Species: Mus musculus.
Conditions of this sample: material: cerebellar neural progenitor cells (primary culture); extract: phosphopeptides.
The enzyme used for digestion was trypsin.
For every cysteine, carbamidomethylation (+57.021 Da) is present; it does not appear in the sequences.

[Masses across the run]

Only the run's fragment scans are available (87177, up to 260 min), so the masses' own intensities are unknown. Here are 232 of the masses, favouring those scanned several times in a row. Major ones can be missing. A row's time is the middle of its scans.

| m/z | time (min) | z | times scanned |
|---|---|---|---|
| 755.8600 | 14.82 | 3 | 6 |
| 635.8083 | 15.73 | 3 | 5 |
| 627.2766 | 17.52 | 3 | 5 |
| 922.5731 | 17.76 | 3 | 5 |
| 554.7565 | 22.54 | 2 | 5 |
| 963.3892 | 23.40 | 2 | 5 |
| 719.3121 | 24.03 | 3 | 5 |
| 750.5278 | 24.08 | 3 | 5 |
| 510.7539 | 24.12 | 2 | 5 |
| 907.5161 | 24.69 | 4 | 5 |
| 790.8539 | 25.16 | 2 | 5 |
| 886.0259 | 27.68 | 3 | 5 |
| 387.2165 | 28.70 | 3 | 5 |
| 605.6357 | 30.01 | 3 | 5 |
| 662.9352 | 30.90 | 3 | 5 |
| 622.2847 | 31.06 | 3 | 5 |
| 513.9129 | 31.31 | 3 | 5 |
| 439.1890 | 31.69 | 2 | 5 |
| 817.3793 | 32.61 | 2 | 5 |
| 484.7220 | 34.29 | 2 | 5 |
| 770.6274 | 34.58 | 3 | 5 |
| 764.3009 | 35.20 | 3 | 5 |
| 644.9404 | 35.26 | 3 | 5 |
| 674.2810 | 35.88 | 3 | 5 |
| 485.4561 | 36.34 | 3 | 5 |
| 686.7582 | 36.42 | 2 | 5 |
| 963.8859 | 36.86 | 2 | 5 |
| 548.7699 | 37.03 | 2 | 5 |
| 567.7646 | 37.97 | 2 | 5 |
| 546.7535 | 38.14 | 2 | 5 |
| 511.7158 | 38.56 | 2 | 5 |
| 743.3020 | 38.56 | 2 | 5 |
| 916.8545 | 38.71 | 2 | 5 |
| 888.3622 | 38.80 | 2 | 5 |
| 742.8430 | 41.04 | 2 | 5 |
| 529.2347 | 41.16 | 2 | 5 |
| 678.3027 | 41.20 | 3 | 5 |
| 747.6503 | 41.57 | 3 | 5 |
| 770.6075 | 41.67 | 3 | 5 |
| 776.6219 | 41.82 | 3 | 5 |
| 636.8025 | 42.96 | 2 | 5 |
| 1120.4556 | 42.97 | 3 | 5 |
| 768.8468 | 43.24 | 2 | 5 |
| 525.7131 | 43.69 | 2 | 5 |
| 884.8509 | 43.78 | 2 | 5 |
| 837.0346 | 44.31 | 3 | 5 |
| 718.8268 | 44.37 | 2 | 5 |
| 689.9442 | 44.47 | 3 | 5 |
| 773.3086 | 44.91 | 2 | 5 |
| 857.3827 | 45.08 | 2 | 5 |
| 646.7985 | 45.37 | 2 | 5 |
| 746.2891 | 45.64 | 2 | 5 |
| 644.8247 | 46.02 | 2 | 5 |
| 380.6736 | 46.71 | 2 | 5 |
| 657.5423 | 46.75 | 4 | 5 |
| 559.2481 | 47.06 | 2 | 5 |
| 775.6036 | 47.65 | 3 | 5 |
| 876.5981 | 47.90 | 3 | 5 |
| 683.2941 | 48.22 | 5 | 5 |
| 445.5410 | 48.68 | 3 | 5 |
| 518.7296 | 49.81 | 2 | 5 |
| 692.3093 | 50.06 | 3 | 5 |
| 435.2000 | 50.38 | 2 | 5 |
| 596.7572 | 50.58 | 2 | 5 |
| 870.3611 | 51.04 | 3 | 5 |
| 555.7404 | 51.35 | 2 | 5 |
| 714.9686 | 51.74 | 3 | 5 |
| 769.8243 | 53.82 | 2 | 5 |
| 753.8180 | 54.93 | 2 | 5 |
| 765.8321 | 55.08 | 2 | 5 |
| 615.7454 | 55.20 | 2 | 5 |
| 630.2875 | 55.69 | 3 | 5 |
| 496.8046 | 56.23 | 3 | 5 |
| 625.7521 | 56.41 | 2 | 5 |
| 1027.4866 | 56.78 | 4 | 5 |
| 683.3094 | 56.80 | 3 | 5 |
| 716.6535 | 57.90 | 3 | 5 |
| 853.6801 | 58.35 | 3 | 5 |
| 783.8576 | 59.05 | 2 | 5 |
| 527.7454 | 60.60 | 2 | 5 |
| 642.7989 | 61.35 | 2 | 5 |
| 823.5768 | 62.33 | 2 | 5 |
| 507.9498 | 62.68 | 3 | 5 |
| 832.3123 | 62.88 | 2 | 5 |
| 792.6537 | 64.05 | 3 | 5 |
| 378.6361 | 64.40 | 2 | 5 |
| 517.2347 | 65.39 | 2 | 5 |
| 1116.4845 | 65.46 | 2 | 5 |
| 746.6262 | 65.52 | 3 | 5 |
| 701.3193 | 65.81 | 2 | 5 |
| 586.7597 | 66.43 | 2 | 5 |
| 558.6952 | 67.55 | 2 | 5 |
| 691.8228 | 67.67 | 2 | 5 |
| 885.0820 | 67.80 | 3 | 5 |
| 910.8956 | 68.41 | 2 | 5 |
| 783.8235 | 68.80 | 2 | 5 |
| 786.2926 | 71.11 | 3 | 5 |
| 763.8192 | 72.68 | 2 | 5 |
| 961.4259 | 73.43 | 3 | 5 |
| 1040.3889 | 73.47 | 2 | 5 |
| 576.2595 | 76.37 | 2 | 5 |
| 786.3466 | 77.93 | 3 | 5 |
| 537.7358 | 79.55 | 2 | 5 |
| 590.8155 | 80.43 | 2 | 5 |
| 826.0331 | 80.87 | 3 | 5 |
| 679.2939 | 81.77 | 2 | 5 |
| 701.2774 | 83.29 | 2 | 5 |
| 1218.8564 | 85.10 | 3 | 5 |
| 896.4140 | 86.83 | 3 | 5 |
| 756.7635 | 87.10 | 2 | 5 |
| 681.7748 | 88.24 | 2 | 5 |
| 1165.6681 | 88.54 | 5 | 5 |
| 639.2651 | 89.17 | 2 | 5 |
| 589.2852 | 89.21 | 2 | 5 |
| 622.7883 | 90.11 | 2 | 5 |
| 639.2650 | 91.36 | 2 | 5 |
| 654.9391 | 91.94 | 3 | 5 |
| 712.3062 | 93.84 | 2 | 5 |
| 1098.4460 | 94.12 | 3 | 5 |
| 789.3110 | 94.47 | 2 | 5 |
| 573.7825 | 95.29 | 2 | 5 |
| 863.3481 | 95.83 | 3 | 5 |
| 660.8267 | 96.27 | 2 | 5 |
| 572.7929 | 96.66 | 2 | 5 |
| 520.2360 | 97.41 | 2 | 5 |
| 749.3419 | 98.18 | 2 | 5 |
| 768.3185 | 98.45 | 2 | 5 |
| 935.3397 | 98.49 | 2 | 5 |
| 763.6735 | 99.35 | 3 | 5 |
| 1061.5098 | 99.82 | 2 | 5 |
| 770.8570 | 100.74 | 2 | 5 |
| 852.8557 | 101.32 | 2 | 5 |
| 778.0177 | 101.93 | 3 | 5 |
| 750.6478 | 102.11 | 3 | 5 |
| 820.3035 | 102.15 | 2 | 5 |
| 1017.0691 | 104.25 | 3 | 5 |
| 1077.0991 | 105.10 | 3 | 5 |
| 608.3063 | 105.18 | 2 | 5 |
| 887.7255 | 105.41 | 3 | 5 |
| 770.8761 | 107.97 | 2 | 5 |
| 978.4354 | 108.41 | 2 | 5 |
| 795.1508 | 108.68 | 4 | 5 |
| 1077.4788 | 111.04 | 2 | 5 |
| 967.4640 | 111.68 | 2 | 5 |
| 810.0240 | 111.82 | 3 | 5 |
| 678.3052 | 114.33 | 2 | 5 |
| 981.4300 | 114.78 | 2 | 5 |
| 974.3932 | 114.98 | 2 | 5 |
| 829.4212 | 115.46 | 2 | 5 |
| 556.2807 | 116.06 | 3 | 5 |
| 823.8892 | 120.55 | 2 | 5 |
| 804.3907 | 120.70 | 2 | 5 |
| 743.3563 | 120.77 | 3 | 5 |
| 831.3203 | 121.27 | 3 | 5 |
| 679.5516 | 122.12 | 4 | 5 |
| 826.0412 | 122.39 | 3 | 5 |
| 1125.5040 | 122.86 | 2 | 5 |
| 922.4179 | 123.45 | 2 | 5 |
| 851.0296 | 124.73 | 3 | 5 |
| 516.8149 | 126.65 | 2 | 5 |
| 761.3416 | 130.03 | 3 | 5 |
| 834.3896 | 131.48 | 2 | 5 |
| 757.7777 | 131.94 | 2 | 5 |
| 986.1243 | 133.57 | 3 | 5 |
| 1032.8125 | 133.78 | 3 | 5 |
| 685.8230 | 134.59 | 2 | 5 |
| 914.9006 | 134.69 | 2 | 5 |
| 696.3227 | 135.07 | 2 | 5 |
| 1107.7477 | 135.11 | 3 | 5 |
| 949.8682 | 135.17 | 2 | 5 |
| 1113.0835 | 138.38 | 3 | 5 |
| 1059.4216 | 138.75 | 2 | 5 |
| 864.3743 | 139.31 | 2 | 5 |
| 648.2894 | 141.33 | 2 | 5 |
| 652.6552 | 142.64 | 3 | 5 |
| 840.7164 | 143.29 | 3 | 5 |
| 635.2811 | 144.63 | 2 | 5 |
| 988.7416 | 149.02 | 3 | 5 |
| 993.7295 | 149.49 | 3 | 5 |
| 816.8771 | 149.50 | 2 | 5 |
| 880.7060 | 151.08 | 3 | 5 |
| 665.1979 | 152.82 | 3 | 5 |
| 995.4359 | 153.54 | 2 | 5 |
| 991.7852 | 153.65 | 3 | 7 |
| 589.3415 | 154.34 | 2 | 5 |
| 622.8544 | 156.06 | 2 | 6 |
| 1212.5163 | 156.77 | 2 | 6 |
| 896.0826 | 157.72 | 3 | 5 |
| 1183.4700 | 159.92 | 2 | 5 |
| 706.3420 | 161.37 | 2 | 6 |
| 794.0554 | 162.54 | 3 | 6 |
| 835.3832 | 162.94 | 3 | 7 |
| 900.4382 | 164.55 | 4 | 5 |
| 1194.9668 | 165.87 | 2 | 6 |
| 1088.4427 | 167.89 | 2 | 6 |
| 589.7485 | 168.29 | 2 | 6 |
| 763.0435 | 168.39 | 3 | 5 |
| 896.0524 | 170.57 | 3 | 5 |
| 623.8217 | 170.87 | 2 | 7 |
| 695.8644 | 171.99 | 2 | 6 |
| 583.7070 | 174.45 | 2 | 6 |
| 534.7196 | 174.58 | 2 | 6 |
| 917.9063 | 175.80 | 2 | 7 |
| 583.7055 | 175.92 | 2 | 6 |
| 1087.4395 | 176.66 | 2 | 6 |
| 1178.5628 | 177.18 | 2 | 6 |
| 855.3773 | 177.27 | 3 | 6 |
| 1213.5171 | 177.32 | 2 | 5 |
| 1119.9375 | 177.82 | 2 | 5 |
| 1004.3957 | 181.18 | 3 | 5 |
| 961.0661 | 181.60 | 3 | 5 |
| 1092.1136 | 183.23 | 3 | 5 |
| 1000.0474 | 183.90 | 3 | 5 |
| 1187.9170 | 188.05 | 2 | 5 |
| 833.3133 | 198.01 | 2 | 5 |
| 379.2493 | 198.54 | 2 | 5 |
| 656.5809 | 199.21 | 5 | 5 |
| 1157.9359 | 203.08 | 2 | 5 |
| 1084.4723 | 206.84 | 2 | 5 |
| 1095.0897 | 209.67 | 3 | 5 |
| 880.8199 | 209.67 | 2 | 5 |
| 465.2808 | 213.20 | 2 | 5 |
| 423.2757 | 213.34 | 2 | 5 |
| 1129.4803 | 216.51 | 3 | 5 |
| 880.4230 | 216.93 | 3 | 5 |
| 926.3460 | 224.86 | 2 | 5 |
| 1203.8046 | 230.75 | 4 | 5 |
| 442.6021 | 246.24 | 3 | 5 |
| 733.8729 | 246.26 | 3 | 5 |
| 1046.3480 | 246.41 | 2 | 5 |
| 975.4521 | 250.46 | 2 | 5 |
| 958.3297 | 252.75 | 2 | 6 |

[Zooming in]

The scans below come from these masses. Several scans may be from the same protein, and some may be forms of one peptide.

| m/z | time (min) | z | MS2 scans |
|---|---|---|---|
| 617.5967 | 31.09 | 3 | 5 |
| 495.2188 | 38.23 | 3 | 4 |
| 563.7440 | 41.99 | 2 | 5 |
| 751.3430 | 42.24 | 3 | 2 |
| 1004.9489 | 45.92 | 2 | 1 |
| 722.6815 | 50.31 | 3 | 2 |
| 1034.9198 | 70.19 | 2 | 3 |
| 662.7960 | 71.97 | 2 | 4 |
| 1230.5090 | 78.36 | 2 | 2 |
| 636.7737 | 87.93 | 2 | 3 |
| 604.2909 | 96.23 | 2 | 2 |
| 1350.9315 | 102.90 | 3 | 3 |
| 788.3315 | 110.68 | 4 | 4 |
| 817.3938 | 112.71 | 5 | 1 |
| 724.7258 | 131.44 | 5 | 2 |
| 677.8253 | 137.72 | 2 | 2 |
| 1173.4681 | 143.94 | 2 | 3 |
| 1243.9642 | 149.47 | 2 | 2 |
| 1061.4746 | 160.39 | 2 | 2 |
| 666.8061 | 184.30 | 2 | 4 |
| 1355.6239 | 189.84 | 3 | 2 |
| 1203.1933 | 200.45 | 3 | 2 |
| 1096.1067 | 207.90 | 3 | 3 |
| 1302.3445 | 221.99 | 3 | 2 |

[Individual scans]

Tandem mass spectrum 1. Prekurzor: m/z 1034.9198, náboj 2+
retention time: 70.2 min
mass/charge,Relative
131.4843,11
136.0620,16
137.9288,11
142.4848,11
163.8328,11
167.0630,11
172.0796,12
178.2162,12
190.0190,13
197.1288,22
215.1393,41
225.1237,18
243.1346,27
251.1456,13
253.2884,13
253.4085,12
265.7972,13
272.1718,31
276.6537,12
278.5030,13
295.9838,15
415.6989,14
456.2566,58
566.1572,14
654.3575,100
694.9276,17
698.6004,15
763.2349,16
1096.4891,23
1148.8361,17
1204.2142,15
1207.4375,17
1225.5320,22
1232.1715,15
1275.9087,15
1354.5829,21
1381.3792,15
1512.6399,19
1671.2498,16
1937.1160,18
Fragment assignments: 215.1393 = a2, 225.1237 = b2-H2O, 243.1346 = b2, 272.1718 = y2, 456.2566 = y4, 654.3575 = y6, 1096.4891 = y10-H3PO4, 1225.5320 = y11-H3PO4, 1354.5829 = y12-H3PO4, 1512.6399 = y14-H3PO4
Proposed sequence: ELESGTEES[+79.9663]DEEPTPSPR
Certainty: 0.90
Could also be: nothing close
Source protein: Mitogen-activated protein kinase kinase kinase 4 (Map3k4, O08648)

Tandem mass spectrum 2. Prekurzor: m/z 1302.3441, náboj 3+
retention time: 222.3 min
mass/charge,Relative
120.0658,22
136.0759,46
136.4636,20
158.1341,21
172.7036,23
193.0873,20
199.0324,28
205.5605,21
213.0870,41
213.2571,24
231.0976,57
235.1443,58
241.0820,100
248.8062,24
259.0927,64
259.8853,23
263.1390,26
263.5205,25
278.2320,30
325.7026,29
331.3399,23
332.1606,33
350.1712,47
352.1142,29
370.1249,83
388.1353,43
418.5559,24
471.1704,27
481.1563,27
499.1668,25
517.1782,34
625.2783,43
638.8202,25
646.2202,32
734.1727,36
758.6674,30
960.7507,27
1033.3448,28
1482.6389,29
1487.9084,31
Fragment assignments: nothing assigned
Proposed sequence: not identified

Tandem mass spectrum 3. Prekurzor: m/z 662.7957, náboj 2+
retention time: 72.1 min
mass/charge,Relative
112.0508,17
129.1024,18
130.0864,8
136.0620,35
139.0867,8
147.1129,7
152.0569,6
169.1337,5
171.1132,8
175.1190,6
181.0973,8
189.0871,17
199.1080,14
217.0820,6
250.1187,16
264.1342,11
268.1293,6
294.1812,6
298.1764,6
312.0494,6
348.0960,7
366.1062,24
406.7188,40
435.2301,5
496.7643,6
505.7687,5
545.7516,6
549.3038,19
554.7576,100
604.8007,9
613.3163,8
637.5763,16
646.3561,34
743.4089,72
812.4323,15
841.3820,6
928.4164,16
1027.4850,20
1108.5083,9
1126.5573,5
Fragment assignments: 129.1024 = y1-H2O, 130.0864 = y1-NH3, 147.1129 = y1, 171.1132 = int. PT-CO, 181.0973 = int. PT-H2O, 189.0871 = a2, 199.1080 = int. PT, 217.0820 = b2, 294.1812 = y2, 348.0960 = int. PTS[+79.9663]-H2O, 366.1062 = int. PTS[+79.9663], 406.7188 = y8-H3PO4++, 505.7687 = y10-H3PO4++, 545.7516 = y10-H2O++, 549.3038 = y5, 554.7576 = y10++, 646.3561 = y6, 743.4089 = y7, 812.4323 = y8-H3PO4, 1108.5083 = y10
Proposed sequence: SEPTS[+79.9663]PPPSAFK
Certainty: 0.98
Could also be: nothing close
Source protein: Proline and serine-rich protein 1 (Proser1, Q5PRE5)

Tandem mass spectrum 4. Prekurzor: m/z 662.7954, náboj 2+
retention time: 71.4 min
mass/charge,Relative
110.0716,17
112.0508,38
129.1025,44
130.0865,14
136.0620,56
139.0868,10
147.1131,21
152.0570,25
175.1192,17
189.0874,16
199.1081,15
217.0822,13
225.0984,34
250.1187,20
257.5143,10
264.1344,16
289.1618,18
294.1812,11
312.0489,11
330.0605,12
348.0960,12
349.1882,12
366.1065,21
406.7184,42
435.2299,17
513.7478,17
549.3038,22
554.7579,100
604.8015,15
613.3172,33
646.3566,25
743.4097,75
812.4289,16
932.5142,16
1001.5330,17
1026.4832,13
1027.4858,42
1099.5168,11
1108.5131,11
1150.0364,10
Same precursor as scan 3. Recurring here: that scan's b2, y1, y2, y5, y6, y7, y10 and y10++.
Fragment assignments: 129.1025 = y1-H2O, 130.0865 = y1-NH3, 147.1131 = y1, 189.0874 = a2, 199.1081 = int. PT, 217.0822 = b2, 294.1812 = y2, 348.0960 = int. PTS[+79.9663]-H2O, 366.1065 = int. PTS[+79.9663], 406.7184 = y8-H3PO4++, 549.3038 = y5, 554.7579 = y10++, 646.3566 = y6, 743.4097 = y7, 812.4289 = y8-H3PO4, 1108.5131 = y10
Proposed sequence: SEPTS[+79.9663]PPPSAFK
Certainty: 0.98
Could also be: nothing close
Source protein: Proline and serine-rich protein 1 (Proser1, Q5PRE5)

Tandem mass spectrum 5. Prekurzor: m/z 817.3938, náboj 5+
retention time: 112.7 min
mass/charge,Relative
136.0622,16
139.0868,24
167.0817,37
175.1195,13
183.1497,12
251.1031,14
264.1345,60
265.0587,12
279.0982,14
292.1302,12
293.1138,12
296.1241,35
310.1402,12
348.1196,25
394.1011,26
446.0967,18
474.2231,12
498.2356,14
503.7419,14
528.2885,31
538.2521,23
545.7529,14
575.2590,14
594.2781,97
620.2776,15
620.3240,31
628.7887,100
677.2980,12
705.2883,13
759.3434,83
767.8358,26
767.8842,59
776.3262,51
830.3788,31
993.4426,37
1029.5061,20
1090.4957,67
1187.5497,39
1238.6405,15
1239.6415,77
Fragment assignments: nothing assigned
Proposed sequence: no reliable match

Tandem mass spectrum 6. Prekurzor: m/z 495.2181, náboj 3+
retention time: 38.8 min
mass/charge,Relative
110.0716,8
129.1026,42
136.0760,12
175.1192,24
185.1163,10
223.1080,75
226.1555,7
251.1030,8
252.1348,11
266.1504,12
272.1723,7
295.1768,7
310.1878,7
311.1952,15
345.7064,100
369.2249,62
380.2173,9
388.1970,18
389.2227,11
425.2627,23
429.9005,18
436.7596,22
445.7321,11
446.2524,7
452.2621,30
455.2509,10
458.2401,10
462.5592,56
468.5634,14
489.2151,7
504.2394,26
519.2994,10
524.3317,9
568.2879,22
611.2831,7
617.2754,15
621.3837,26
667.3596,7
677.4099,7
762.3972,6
Fragment assignments: 136.0760 = immonium Y, 175.1192 = y1, 185.1163 = y3++, 223.1080 = a2, 226.1555 = int. PK, 251.1030 = b2, 272.1723 = y2, 369.2249 = y3, 388.1970 = y6++, 452.2621 = y4-H3PO4, 462.5592 = prec-H3PO4+++, 489.2151 = prec-H2O+++, 504.2394 = y8-H3PO4++, 568.2879 = y9-H3PO4++, 611.2831 = b5-H3PO4, 617.2754 = y9++, 677.4099 = y6-H3PO4
Proposed sequence: SYKYS[+79.9663]PKT[+79.9663]PPR
Certainty: 0.98
Could also be: nothing close
Source protein: E3 SUMO-protein ligase RanBP2 (Ranbp2, Q9ERU9)

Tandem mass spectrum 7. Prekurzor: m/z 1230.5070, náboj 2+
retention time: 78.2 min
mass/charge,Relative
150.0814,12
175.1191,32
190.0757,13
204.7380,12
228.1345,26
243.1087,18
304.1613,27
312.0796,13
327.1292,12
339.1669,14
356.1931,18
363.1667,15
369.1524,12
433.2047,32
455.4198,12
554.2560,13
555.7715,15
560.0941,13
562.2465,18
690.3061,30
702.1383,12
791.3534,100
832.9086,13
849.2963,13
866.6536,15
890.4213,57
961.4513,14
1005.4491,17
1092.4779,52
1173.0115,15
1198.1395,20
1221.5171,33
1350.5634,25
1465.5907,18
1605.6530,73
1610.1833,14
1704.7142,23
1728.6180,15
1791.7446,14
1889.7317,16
Fragment assignments: 175.1191 = y1, 228.1345 = b2, 243.1087 = int. NQ, 304.1613 = y2, 339.1669 = b3-NH3, 356.1931 = b3, 433.2047 = y3, 554.2560 = b6-NH3, 562.2465 = y4, 690.3061 = y5, 791.3534 = y6, 890.4213 = y7, 1005.4491 = y8, 1092.4779 = y9, 1221.5171 = y10, 1350.5634 = y11, 1465.5907 = y12, 1605.6530 = y14-H3PO4, 1704.7142 = y15-H3PO4, 1791.7446 = y16-H3PO4, 1889.7317 = y16
Proposed sequence: LNQSGASVGT[+79.9663]DEESDVTQEEER
Certainty: 0.99
Could also be: nothing close
Source protein: E3 SUMO-protein ligase RanBP2 (Ranbp2, Q9ERU9)

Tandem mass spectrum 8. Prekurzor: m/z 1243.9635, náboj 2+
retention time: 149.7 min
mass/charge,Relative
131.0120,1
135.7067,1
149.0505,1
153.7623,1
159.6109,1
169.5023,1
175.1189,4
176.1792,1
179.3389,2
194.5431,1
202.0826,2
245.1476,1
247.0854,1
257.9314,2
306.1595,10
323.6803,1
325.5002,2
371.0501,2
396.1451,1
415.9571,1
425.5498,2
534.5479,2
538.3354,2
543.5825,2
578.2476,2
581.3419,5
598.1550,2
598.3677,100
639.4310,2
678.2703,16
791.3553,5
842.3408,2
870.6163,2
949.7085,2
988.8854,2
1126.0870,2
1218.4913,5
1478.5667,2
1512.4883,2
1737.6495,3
Fragment assignments: 175.1189 = y1, 202.0826 = b2, 306.1595 = y2, 678.2703 = y5, 791.3553 = y6, 1218.4913 = y11-H3PO4, 1478.5667 = y13-H3PO4, 1737.6495 = y16-H3PO4
Proposed sequence: SNSSYLGSDEMGS[+79.9663]GDELPCDMR
Certainty: 0.85
Could also be: nothing close
Source protein: Phosphatidylinositol 3,4,5-trisphosphate-dependent Rac exchanger 1 protein (Prex1, Q69ZK0)

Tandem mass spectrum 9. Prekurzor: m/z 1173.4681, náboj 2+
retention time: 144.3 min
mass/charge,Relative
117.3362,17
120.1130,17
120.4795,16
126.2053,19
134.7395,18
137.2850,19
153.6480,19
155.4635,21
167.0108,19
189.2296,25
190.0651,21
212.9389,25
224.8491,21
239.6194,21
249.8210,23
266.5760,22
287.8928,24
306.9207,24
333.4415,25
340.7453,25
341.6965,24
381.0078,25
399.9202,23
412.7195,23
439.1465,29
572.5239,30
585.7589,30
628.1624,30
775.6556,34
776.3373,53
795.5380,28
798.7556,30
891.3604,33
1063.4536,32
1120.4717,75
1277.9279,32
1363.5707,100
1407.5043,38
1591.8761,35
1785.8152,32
Fragment assignments: 776.3373 = y7, 891.3604 = y8, 1063.4536 = y10, 1120.4717 = y11, 1363.5707 = y13
Proposed sequence: LESEEDS[+79.9663]IGWGTADCGPEASR
Certainty: 0.55
Could also be: LES[+79.9663]EEDSIGWGTADCGPEASR (prob. 0.35)
Source protein: Mitogen-activated protein kinase kinase kinase 4 (Map3k4, O08648)

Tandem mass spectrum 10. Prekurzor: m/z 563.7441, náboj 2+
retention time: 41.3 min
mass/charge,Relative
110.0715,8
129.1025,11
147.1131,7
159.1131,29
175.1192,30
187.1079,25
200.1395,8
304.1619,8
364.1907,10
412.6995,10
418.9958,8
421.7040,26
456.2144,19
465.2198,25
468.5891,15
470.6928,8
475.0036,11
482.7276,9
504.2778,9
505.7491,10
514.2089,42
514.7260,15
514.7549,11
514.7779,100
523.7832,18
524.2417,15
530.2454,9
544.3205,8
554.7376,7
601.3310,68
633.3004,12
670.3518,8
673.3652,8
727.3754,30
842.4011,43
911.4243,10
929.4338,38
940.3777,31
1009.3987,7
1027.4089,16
Fragment assignments: nothing assigned
Proposed sequence: none found

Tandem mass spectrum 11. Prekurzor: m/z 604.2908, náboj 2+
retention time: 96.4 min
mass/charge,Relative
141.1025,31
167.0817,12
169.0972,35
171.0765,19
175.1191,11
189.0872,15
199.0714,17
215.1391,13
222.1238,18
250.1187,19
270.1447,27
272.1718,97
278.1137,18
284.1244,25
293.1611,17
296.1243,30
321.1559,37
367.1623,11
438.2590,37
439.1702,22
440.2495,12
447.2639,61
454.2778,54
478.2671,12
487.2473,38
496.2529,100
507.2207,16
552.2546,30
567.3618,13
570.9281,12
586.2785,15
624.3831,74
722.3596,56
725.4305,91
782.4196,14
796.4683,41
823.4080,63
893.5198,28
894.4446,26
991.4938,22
Fragment assignments: 141.1025 = int. PA-CO, 169.0972 = int. PA, 175.1191 = y1, 189.0872 = a2, 199.0714 = b2-H2O, 270.1447 = int. PAT, 272.1718 = y2, 296.1243 = b3-H2O, 367.1623 = b4-H2O, 439.1702 = y3, 440.2495 = int. PATGI, 447.2639 = y9-H3PO4++, 454.2778 = y4-H3PO4, 487.2473 = y9-H2O++, 496.2529 = y9++, 552.2546 = y4, 567.3618 = y5-H3PO4, 624.3831 = y6-H3PO4, 722.3596 = y6, 725.4305 = y7-H3PO4, 796.4683 = y8-H3PO4, 823.4080 = y7, 893.5198 = y9-H3PO4, 894.4446 = y8, 991.4938 = y9
Proposed sequence: ESPATGILS[+79.9663]PR
Certainty: 0.99
Could also be: nothing close
Source protein: E3 SUMO-protein ligase RanBP2 (Ranbp2, Q9ERU9)

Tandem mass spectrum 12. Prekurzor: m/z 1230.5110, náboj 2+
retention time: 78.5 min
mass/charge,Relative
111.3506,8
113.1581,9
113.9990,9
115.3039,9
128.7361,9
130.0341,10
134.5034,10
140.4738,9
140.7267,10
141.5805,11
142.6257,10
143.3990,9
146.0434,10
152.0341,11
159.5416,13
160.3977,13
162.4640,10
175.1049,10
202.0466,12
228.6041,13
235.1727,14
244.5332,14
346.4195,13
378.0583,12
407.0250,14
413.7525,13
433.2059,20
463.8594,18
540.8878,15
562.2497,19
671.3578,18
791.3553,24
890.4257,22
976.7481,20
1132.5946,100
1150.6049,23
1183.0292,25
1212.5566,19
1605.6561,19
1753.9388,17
Fragment assignments: 433.2059 = y3, 562.2497 = y4, 791.3553 = y6, 890.4257 = y7, 1605.6561 = y14-H3PO4
Proposed sequence: LNQSGASVGTDEES[+79.9663]DVTQEEER
Certainty: 0.45
Could also be: LNQSGASVGT[+79.9663]DEESDVTQEEER (prob. 0.10)
Source protein: E3 SUMO-protein ligase RanBP2 (Ranbp2, Q9ERU9), if the peptide is right

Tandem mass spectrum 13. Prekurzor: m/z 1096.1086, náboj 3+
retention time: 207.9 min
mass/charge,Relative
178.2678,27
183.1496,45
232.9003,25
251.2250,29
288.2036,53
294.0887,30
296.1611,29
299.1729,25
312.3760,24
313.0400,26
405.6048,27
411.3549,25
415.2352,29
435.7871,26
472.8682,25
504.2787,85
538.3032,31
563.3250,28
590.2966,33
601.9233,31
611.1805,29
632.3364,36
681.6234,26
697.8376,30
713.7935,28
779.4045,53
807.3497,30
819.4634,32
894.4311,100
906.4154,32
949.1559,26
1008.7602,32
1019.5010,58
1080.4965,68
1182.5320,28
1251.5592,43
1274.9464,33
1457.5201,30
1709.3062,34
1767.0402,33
Fragment assignments: 183.1496 = a2, 288.2036 = y2, 296.1611 = int. PPT, 504.2787 = y4, 538.3032 = b5-H2O, 590.2966 = int. PPTFF, 632.3364 = y5, 779.4045 = y6, 894.4311 = y7, 1019.5010 = b9, 1080.4965 = y9, 1251.5592 = y11
Proposed sequence: LPPTFFCGVCS[+79.9663]DTDEDNGNGEDFQSELR
Certainty: 0.45
Could also be: LPPTFFCGVCSDT[+79.9663]DEDNGNGEDFQSELR (prob. 0.40)
Source protein: E3 SUMO-protein ligase RanBP2 (Ranbp2, Q9ERU9)

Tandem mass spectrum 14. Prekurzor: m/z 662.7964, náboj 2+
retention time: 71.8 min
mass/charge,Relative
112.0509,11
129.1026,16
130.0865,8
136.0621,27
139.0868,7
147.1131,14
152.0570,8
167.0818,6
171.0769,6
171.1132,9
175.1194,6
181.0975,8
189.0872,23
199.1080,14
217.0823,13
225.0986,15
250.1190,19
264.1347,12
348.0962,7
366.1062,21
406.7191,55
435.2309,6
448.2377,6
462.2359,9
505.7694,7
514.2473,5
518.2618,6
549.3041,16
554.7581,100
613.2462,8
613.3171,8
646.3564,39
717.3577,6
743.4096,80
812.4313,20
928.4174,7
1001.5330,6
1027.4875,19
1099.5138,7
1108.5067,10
The same precursor as scan 3 and at about the same time. Shared peaks include that scan's b2, y1, y5, y6, y7, y10 and y10++.
Fragment assignments: 129.1026 = y1-H2O, 130.0865 = y1-NH3, 147.1131 = y1, 171.1132 = int. PT-CO, 181.0975 = int. PT-H2O, 189.0872 = a2, 199.1080 = int. PT, 217.0823 = b2, 348.0962 = int. PTS[+79.9663]-H2O, 366.1062 = int. PTS[+79.9663], 406.7191 = y8-H3PO4++, 505.7694 = y10-H3PO4++, 549.3041 = y5, 554.7581 = y10++, 646.3564 = y6, 743.4096 = y7, 812.4313 = y8-H3PO4, 1108.5067 = y10
Proposed sequence: SEPTS[+79.9663]PPPSAFK
Certainty: 0.98
Could also be: nothing close
Source protein: Proline and serine-rich protein 1 (Proser1, Q5PRE5)

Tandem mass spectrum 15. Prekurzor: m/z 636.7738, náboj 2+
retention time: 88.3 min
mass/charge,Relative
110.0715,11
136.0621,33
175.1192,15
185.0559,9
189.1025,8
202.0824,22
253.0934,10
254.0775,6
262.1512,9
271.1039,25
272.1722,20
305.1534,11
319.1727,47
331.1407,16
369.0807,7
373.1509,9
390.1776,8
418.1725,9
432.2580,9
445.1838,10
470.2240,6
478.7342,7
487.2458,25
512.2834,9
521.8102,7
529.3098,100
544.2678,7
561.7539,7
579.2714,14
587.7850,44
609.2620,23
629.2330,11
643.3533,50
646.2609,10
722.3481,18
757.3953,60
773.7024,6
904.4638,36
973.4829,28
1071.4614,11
Fragment assignments: 175.1192 = y1, 185.0559 = b2-NH3, 202.0824 = b2, 262.1512 = y2, 271.1039 = b3-H3PO4, 319.1727 = y3, 369.0807 = b3, 418.1725 = b4-H3PO4, 432.2580 = y4, 487.2458 = y9-H3PO4++, 512.2834 = y5-NH3, 529.3098 = y5, 544.2678 = y10-H3PO4++, 587.7850 = prec-H3PO4++, 643.3533 = y6, 646.2609 = b6-H3PO4, 757.3953 = y7, 904.4638 = y8, 973.4829 = y9-H3PO4, 1071.4614 = y9
Proposed sequence: SNS[+79.9663]FNNPLGSR
Certainty: 0.99
Could also be: nothing close
Source protein: Serine/threonine-protein kinase LATS1 (Lats1, Q8BYR2)

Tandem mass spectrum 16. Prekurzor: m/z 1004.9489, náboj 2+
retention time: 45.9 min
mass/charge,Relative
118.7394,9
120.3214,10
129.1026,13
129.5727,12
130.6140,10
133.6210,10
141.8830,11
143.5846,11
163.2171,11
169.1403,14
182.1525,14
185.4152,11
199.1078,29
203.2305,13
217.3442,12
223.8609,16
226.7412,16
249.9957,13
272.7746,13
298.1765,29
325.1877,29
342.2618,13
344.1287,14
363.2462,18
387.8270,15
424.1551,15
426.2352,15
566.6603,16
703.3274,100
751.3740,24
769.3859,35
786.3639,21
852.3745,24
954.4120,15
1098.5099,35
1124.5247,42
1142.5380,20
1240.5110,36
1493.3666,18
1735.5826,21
Fragment assignments: 129.1026 = y1-H2O, 199.1078 = b2, 298.1765 = b3, 325.1877 = int. PVQ, 426.2352 = b4, 703.3274 = y7, 751.3740 = b7-H2O, 769.3859 = b7, 786.3639 = y8-H3PO4, 1142.5380 = y12-H3PO4, 1240.5110 = y12
Proposed sequence: TPVQSQQPSATT[+79.9663]PSGADEK
Certainty: 0.85
Could also be: nothing close
Source protein: 26S proteasome non-ATPase regulatory subunit 2 (Psmd2, Q8VDM4)

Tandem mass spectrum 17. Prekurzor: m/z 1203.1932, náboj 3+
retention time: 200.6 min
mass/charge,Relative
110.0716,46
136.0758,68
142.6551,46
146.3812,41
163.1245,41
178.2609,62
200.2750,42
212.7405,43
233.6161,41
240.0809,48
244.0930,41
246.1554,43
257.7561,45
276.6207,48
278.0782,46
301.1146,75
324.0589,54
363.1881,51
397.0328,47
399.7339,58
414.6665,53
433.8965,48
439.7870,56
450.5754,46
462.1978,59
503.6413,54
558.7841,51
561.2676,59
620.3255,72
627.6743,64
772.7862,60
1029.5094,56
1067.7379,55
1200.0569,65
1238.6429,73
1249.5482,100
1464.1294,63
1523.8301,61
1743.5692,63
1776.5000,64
Fragment assignments: nothing assigned
Proposed sequence: unknown

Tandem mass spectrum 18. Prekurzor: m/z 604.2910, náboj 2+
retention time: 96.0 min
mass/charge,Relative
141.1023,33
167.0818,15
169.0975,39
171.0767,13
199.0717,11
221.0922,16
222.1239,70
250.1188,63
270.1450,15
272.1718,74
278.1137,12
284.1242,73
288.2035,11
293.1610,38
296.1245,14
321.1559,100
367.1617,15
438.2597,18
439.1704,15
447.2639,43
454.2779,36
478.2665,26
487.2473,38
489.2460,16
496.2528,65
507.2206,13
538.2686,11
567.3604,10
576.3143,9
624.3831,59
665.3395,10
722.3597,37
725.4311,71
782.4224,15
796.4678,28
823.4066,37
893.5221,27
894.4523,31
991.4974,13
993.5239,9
Same precursor as scan 11 and at about the same time. Recurring here: that scan's y2, y3, y6, y7, y8, y9 and y9++.
Fragment assignments: 141.1023 = int. PA-CO, 169.0975 = int. PA, 199.0717 = b2-H2O, 270.1450 = int. PAT, 272.1718 = y2, 296.1245 = b3-H2O, 367.1617 = b4-H2O, 439.1704 = y3, 447.2639 = y9-H3PO4++, 454.2779 = y4-H3PO4, 487.2473 = y9-H2O++, 496.2528 = y9++, 567.3604 = y5-H3PO4, 624.3831 = y6-H3PO4, 665.3395 = y5, 722.3597 = y6, 725.4311 = y7-H3PO4, 796.4678 = y8-H3PO4, 823.4066 = y7, 893.5221 = y9-H3PO4, 894.4523 = y8, 991.4974 = y9
Proposed sequence: ESPATGILS[+79.9663]PR
Certainty: 0.99
Could also be: nothing close
Source protein: E3 SUMO-protein ligase RanBP2 (Ranbp2, Q9ERU9)

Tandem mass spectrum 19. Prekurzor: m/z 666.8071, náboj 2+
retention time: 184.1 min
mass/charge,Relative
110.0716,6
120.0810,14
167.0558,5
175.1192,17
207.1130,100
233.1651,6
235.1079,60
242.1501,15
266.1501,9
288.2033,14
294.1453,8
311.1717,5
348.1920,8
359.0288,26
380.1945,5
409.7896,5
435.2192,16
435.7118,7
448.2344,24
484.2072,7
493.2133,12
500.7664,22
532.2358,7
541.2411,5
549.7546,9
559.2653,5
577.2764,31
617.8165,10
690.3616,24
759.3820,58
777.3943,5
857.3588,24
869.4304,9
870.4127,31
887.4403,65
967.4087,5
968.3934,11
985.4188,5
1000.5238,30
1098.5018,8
Fragment assignments: 120.0810 = immonium F, 175.1192 = y1, 207.1130 = a2, 235.1079 = b2, 242.1501 = int. LQ, 288.2033 = y2, 348.1920 = b3, 380.1945 = y6-H3PO4++, 448.2344 = y3, 484.2072 = y7-H2O++, 493.2133 = y7++, 500.7664 = y8-H3PO4++, 541.2411 = y8-NH3++, 549.7546 = y8++, 559.2653 = y4-H2O, 577.2764 = y4, 617.8165 = prec-H3PO4++, 690.3616 = y5, 759.3820 = y6-H3PO4, 857.3588 = y6, 887.4403 = y7-H3PO4, 967.4087 = y7-H2O, 968.3934 = y7-NH3, 985.4188 = y7, 1000.5238 = y8-H3PO4, 1098.5018 = y8
Proposed sequence: SFLQS[+79.9663]LECLR
Certainty: 0.99
Could also be: nothing close
Source protein: Uncharacterized protein C11orf96 homolog (Ag2, Q3UPL5)

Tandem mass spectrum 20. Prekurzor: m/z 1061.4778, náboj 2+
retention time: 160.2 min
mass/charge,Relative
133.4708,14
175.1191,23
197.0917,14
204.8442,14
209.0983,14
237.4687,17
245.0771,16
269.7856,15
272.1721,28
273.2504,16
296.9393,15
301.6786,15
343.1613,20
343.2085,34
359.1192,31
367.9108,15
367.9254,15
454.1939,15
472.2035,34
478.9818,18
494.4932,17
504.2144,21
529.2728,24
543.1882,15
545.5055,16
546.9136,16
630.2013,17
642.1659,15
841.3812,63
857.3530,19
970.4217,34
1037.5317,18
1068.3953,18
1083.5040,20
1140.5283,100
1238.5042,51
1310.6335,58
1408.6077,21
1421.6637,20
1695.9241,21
Fragment assignments: 175.1191 = y1, 245.0771 = int. DE, 272.1721 = y2, 343.1613 = b3, 343.2085 = y3, 359.1192 = int. NDE, 454.1939 = b4-H2O, 472.2035 = b4, 529.2728 = y5, 841.3812 = y9-H3PO4, 970.4217 = y10-H3PO4, 1068.3953 = y10, 1083.5040 = y11-H3PO4, 1140.5283 = y12-H3PO4, 1238.5042 = y12, 1310.6335 = y14-H3PO4, 1408.6077 = y14
Proposed sequence: INDELEGLGLEGGS[+79.9663]EGEAPR
Certainty: 0.99
Could also be: nothing close
Source protein: BEN domain-containing protein 3 (Bend3, Q6PAL0)

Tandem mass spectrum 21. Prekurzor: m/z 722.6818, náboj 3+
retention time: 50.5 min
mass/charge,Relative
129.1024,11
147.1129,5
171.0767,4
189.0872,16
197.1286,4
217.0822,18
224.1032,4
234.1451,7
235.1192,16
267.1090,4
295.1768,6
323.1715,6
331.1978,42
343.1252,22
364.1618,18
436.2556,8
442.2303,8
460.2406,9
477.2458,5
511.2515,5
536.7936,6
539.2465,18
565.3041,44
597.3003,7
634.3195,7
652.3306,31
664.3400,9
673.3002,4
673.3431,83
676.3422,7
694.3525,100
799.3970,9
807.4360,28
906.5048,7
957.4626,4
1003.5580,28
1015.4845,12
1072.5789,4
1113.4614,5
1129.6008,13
Fragment assignments: nothing assigned
Proposed sequence: none found

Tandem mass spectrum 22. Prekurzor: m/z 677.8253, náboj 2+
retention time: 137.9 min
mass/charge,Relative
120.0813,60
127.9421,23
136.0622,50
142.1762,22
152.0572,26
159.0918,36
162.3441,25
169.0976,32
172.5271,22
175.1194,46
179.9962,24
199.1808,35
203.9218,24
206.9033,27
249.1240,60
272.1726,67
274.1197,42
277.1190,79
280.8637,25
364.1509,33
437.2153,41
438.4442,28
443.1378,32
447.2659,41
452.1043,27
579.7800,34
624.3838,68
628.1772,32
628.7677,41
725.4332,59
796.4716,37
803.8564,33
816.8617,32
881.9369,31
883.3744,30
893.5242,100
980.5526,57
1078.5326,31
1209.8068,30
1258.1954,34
Fragment assignments: 120.0813 = immonium F, 169.0976 = int. PA, 175.1194 = y1, 249.1240 = a2, 272.1726 = y2, 277.1190 = b2, 364.1509 = b3, 447.2659 = y9-H3PO4++, 624.3838 = y6-H3PO4, 725.4332 = y7-H3PO4, 796.4716 = y8-H3PO4, 893.5242 = y9-H3PO4, 980.5526 = y10-H3PO4, 1078.5326 = y10
Proposed sequence: FESPATGILS[+79.9663]PR
Certainty: 0.99
Could also be: nothing close
Source protein: E3 SUMO-protein ligase RanBP2 (Ranbp2, Q9ERU9)

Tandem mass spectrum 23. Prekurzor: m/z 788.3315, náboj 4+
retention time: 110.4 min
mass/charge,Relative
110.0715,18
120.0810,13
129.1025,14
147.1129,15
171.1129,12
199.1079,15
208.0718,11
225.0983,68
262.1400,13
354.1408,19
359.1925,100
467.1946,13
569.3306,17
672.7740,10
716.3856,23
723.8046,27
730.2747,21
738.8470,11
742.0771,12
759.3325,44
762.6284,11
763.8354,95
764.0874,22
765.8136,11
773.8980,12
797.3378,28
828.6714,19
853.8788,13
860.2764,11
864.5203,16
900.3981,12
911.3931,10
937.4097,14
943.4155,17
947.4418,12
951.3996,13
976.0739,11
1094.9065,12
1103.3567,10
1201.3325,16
Fragment assignments: 110.0715 = immonium H, 120.0810 = immonium F, 129.1025 = y1-H2O, 147.1129 = y1, 225.0983 = b2, 262.1400 = y2, 354.1408 = b3, 359.1925 = y3, 569.3306 = y5, 716.3856 = y13++, 763.8354 = prec-H3PO4++++, 764.0874 = prec-H3PO4++++ iso1, 773.8980 = y14++, 860.2764 = b16++, 864.5203 = y8, 976.0739 = y27+++, 1094.9065 = b21-H3PO4++
Proposed sequence: SHETDGGS[+79.9663]AHGDEEDDGPHFEPVVPLPDK
Certainty: 0.55
Could also be: SHET[+79.9663]DGGSAHGDEEDDGPHFEPVVPLPDK (prob. 0.35)
Source protein: E3 SUMO-protein ligase RanBP2 (Ranbp2, Q9ERU9)

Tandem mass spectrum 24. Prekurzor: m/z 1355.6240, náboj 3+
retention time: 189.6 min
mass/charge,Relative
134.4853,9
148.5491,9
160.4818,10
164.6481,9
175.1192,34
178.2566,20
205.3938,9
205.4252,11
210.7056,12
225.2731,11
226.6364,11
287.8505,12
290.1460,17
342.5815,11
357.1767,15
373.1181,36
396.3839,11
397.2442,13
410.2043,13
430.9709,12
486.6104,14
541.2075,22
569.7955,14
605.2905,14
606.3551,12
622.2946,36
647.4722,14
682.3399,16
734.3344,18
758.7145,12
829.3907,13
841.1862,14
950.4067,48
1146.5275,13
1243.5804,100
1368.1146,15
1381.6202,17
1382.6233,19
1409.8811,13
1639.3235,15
Fragment assignments: 175.1192 = y1, 290.1460 = y2, 357.1767 = int. PTSA, 373.1181 = int. PCD, 397.2442 = b4-H2O, 541.2075 = int. PAPCD, 605.2905 = y5, 622.2946 = y11++, 734.3344 = y6, 950.4067 = y8, 1146.5275 = y10, 1243.5804 = y11
Proposed sequence: LLSTITEPTSAAPAPCDPSLVEETSSS[+79.9663]PPVSEESEVDR
Certainty: 0.20
Could also be: LLSTITEPTSAAPAPCDPSLVEETS[+79.9663]SSPPVSEESEVDR (prob. 0.10); LLSTITEPTSAAPAPCDPSLVEETSS[+79.9663]SPPVSEESEVDR (prob. 0.05); LLS[+79.9663]TITEPTSAAPAPCDPSLVEETSSSPPVSEESEVDR (prob. 0.05)
Source protein: Phosphatidylinositol 3,4,5-trisphosphate-dependent Rac exchanger 1 protein (Prex1, Q69ZK0), if the peptide is right

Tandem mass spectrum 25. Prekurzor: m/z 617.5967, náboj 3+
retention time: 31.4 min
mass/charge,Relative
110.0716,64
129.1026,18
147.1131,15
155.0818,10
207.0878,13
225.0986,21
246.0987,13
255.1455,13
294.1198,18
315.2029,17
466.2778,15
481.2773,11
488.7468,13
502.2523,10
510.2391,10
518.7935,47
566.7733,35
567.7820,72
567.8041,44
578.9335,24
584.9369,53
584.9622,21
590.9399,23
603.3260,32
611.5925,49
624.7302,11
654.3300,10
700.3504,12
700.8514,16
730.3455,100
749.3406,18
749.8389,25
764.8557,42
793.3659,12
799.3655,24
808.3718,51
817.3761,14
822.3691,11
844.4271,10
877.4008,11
Fragment assignments: 110.0716 = immonium H, 207.0878 = b2-H2O, 225.0986 = b2, 255.1455 = y2-NH3, 294.1198 = b3-H3PO4, 502.2523 = y8++, 566.7733 = y9++, 584.9369 = prec-H3PO4+++, 603.3260 = y5, 611.5925 = prec-H2O+++, 624.7302 = b10++, 730.3455 = y12++, 764.8557 = y13-H3PO4++, 808.3718 = y14-H3PO4++
Proposed sequence: HSS[+79.9663]PTEERDEPAYPR
Certainty: 0.90
Could also be: nothing close
Source protein: Mitogen-activated protein kinase kinase kinase 4 (Map3k4, O08648)

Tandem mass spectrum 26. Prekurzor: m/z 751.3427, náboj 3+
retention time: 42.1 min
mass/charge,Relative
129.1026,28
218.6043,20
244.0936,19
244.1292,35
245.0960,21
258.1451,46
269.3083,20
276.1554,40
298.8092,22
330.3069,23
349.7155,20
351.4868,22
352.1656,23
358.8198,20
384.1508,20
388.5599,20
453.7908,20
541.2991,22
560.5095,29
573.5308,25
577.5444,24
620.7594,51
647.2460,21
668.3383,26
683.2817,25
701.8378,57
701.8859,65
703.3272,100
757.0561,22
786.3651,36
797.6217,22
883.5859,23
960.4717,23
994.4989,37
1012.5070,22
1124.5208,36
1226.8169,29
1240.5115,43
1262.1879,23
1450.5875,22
Against scan 16, the neutral mass is about 243.12 Da heavier. Shared peaks include that scan's y7 and y12. Shifted by that mass: scan 16's b3 to 541.2991 (b5 here), b7 to 1012.5070 (b9 here).
Fragment assignments: 129.1026 = y1-H2O, 244.0936 = int. GAD, 244.1292 = b2, 258.1451 = y2-H2O, 276.1554 = y2, 352.1656 = y7++, 541.2991 = b5, 620.7594 = y12++, 668.3383 = int. PVQSQQ, 703.3272 = y7, 786.3651 = y8-H3PO4, 994.4989 = b9-H2O, 1012.5070 = b9, 1240.5115 = y12
Proposed sequence: DKTPVQSQQPSATT[+79.9663]PSGADEK
Certainty: 0.80
Could also be: nothing close
Source protein: 26S proteasome non-ATPase regulatory subunit 2 (Psmd2, Q8VDM4), if the peptide is right

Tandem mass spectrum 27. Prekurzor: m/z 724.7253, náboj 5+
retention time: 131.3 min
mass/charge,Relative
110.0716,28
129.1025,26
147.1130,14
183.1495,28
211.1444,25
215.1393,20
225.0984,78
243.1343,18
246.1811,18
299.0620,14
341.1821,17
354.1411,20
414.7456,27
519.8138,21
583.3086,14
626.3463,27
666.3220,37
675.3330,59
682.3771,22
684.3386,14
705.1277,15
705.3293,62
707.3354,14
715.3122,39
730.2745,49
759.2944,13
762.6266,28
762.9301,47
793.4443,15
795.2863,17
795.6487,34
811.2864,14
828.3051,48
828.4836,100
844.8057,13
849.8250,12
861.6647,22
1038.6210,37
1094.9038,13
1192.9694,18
Fragment assignments: 110.0716 = immonium H, 129.1025 = y1-H2O, 147.1130 = y1, 183.1495 = int. PL-CO, 211.1444 = int. PL, 215.1393 = int. IE-CO, 225.0984 = b2, 243.1343 = int. IE, 246.1811 = y2, 341.1821 = int. PDK, 354.1411 = b3, 414.7456 = y7++, 519.8138 = y9++, 583.3086 = int. PDKIE, 682.3771 = int. PDKIEV, 705.1277 = prec-H3PO4^5, 705.3293 = prec-H3PO4^5 iso1, 762.9301 = b21+++, 795.2863 = b22+++, 811.2864 = b16-H3PO4++, 828.3051 = b23+++, 828.4836 = y7, 1038.6210 = y9, 1094.9038 = b21-H3PO4++, 1192.9694 = b23-H3PO4++
Proposed sequence: SHETDGGS[+79.9663]AHGDEEDDGPHFEPVVPLPDKIEVK
Certainty: 0.55
Could also be: SHET[+79.9663]DGGSAHGDEEDDGPHFEPVVPLPDKIEVK (prob. 0.35)
Source protein: E3 SUMO-protein ligase RanBP2 (Ranbp2, Q9ERU9)

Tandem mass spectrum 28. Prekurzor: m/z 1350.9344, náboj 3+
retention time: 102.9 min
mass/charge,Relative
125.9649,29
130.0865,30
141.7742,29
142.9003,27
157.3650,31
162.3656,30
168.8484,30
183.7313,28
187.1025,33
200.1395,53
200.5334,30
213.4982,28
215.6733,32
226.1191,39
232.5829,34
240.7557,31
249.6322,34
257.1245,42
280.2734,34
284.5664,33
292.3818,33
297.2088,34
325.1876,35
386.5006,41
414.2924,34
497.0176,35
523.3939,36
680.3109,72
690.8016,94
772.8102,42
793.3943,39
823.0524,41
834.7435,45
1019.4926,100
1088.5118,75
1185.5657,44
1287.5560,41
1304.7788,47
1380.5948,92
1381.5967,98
Fragment assignments: 130.0865 = y1-NH3, 1019.4926 = b9, 1381.5967 = b12
Proposed sequence: LPPTFFCGVCSDTDEDNGNGEDFQSELRKVCEAQK as its M+1 isotope
Certainty: 0.25
Could also be: TM[+15.9949]PLSVCPPMAETGSCCTTHIANHSYLPLSYWQQP (prob. 0.05)
Source protein: E3 SUMO-protein ligase RanBP2 (Ranbp2, Q9ERU9), if the peptide is right

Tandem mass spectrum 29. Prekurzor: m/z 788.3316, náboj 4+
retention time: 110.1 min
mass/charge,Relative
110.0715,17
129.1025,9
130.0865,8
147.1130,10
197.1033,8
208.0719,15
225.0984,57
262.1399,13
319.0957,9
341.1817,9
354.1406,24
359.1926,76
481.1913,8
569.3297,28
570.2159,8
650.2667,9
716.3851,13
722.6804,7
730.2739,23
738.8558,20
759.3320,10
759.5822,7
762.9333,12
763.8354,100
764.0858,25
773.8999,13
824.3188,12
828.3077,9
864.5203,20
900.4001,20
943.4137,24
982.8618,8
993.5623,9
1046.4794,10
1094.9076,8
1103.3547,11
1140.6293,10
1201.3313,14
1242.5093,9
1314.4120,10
Fragment assignments: 110.0715 = immonium H, 129.1025 = y1-H2O, 130.0865 = y1-NH3, 147.1130 = y1, 197.1033 = a2, 225.0984 = b2, 262.1399 = y2, 341.1817 = y3-H2O, 354.1406 = b3, 359.1926 = y3, 481.1913 = b10-H3PO4++, 569.3297 = y5, 570.2159 = b5, 716.3851 = y13++, 762.9333 = b21+++, 763.8354 = prec-H3PO4++++, 764.0858 = prec-H3PO4++++ iso1, 773.8999 = y14++, 824.3188 = b9-H3PO4, 828.3077 = b23+++, 864.5203 = y8, 993.5623 = y9, 1046.4794 = y19++, 1094.9076 = b21-H3PO4++, 1140.6293 = y10, 1242.5093 = b24-H3PO4++
Proposed sequence: SHETDGGS[+79.9663]AHGDEEDDGPHFEPVVPLPDK
Certainty: 0.95
Could also be: nothing close
Source protein: E3 SUMO-protein ligase RanBP2 (Ranbp2, Q9ERU9)

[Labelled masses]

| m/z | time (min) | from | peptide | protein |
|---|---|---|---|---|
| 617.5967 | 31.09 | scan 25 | HSS[+79.9663]PTEERDEPAYPR | Map3k4 |
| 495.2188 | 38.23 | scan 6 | SYKYS[+79.9663]PKT[+79.9663]PPR | Ranbp2 |
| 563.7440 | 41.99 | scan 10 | unassigned | - |
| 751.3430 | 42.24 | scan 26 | DKTPVQSQQPSATT[+79.9663]PSGADEK (uncertain) | Psmd2, if the peptide is right |
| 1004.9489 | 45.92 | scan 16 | TPVQSQQPSATT[+79.9663]PSGADEK | Psmd2 |
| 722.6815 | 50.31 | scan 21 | unassigned | - |
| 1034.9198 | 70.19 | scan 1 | ELESGTEES[+79.9663]DEEPTPSPR | Map3k4 |
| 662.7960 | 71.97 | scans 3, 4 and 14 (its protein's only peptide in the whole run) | SEPTS[+79.9663]PPPSAFK | Proser1 (rests on one peptide) |
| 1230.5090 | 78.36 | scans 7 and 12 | LNQSGASVGT[+79.9663]DEESDVTQEEER | Ranbp2 |
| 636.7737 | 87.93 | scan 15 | SNS[+79.9663]FNNPLGSR | Lats1 |
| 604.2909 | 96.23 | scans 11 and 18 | ESPATGILS[+79.9663]PR | Ranbp2 |
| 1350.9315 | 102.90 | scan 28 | LPPTFFCGVCSDTDEDNGNGEDFQSELRKVCEAQK as its M+1 isotope (only a guess) | Ranbp2, if the peptide is right |
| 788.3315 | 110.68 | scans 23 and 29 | SHETDGGS[+79.9663]AHGDEEDDGPHFEPVVPLPDK | Ranbp2 |
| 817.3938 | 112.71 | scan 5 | unassigned | - |
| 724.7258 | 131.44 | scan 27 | SHETDGGS[+79.9663]AHGDEEDDGPHFEPVVPLPDKIEVK (site uncertain) | Ranbp2 |
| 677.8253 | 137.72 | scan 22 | FESPATGILS[+79.9663]PR | Ranbp2 |
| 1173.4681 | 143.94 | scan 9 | LESEEDS[+79.9663]IGWGTADCGPEASR (site uncertain) | Map3k4 |
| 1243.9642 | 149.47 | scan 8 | SNSSYLGSDEMGS[+79.9663]GDELPCDMR | Prex1 |
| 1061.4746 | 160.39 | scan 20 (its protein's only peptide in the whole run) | INDELEGLGLEGGS[+79.9663]EGEAPR | Bend3 (rests on one peptide) |
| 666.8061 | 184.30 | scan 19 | SFLQS[+79.9663]LECLR | Ag2 |
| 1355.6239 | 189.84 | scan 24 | LLSTITEPTSAAPAPCDPSLVEETSSS[+79.9663]PPVSEESEVDR (only a guess) | Prex1, if the peptide is right |
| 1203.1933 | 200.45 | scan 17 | unassigned | - |
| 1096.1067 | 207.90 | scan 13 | LPPTFFCGVCS[+79.9663]DTDEDNGNGEDFQSELR (site uncertain) | Ranbp2 |
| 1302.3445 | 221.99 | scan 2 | unassigned | - |

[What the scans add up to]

- Scans 1, 9 and 25: 3 peptides of Mitogen-activated protein kinase kinase kinase 4 (Map3k4, O08648). These scans cover residues 446-463, 490-510 and 1239-1253 of its 1597 residues.
- Scans 6, 7, 11, 13, 18, 22, 23, 27 and 29: 7 peptides of E3 SUMO-protein ligase RanBP2 (Ranbp2, Q9ERU9). These scans cover residues 792-802, 945-956, 1147-1179, 2121-2142 and 2566-2593 of its 3053 residues. Scans 12 and 28 may belong here too.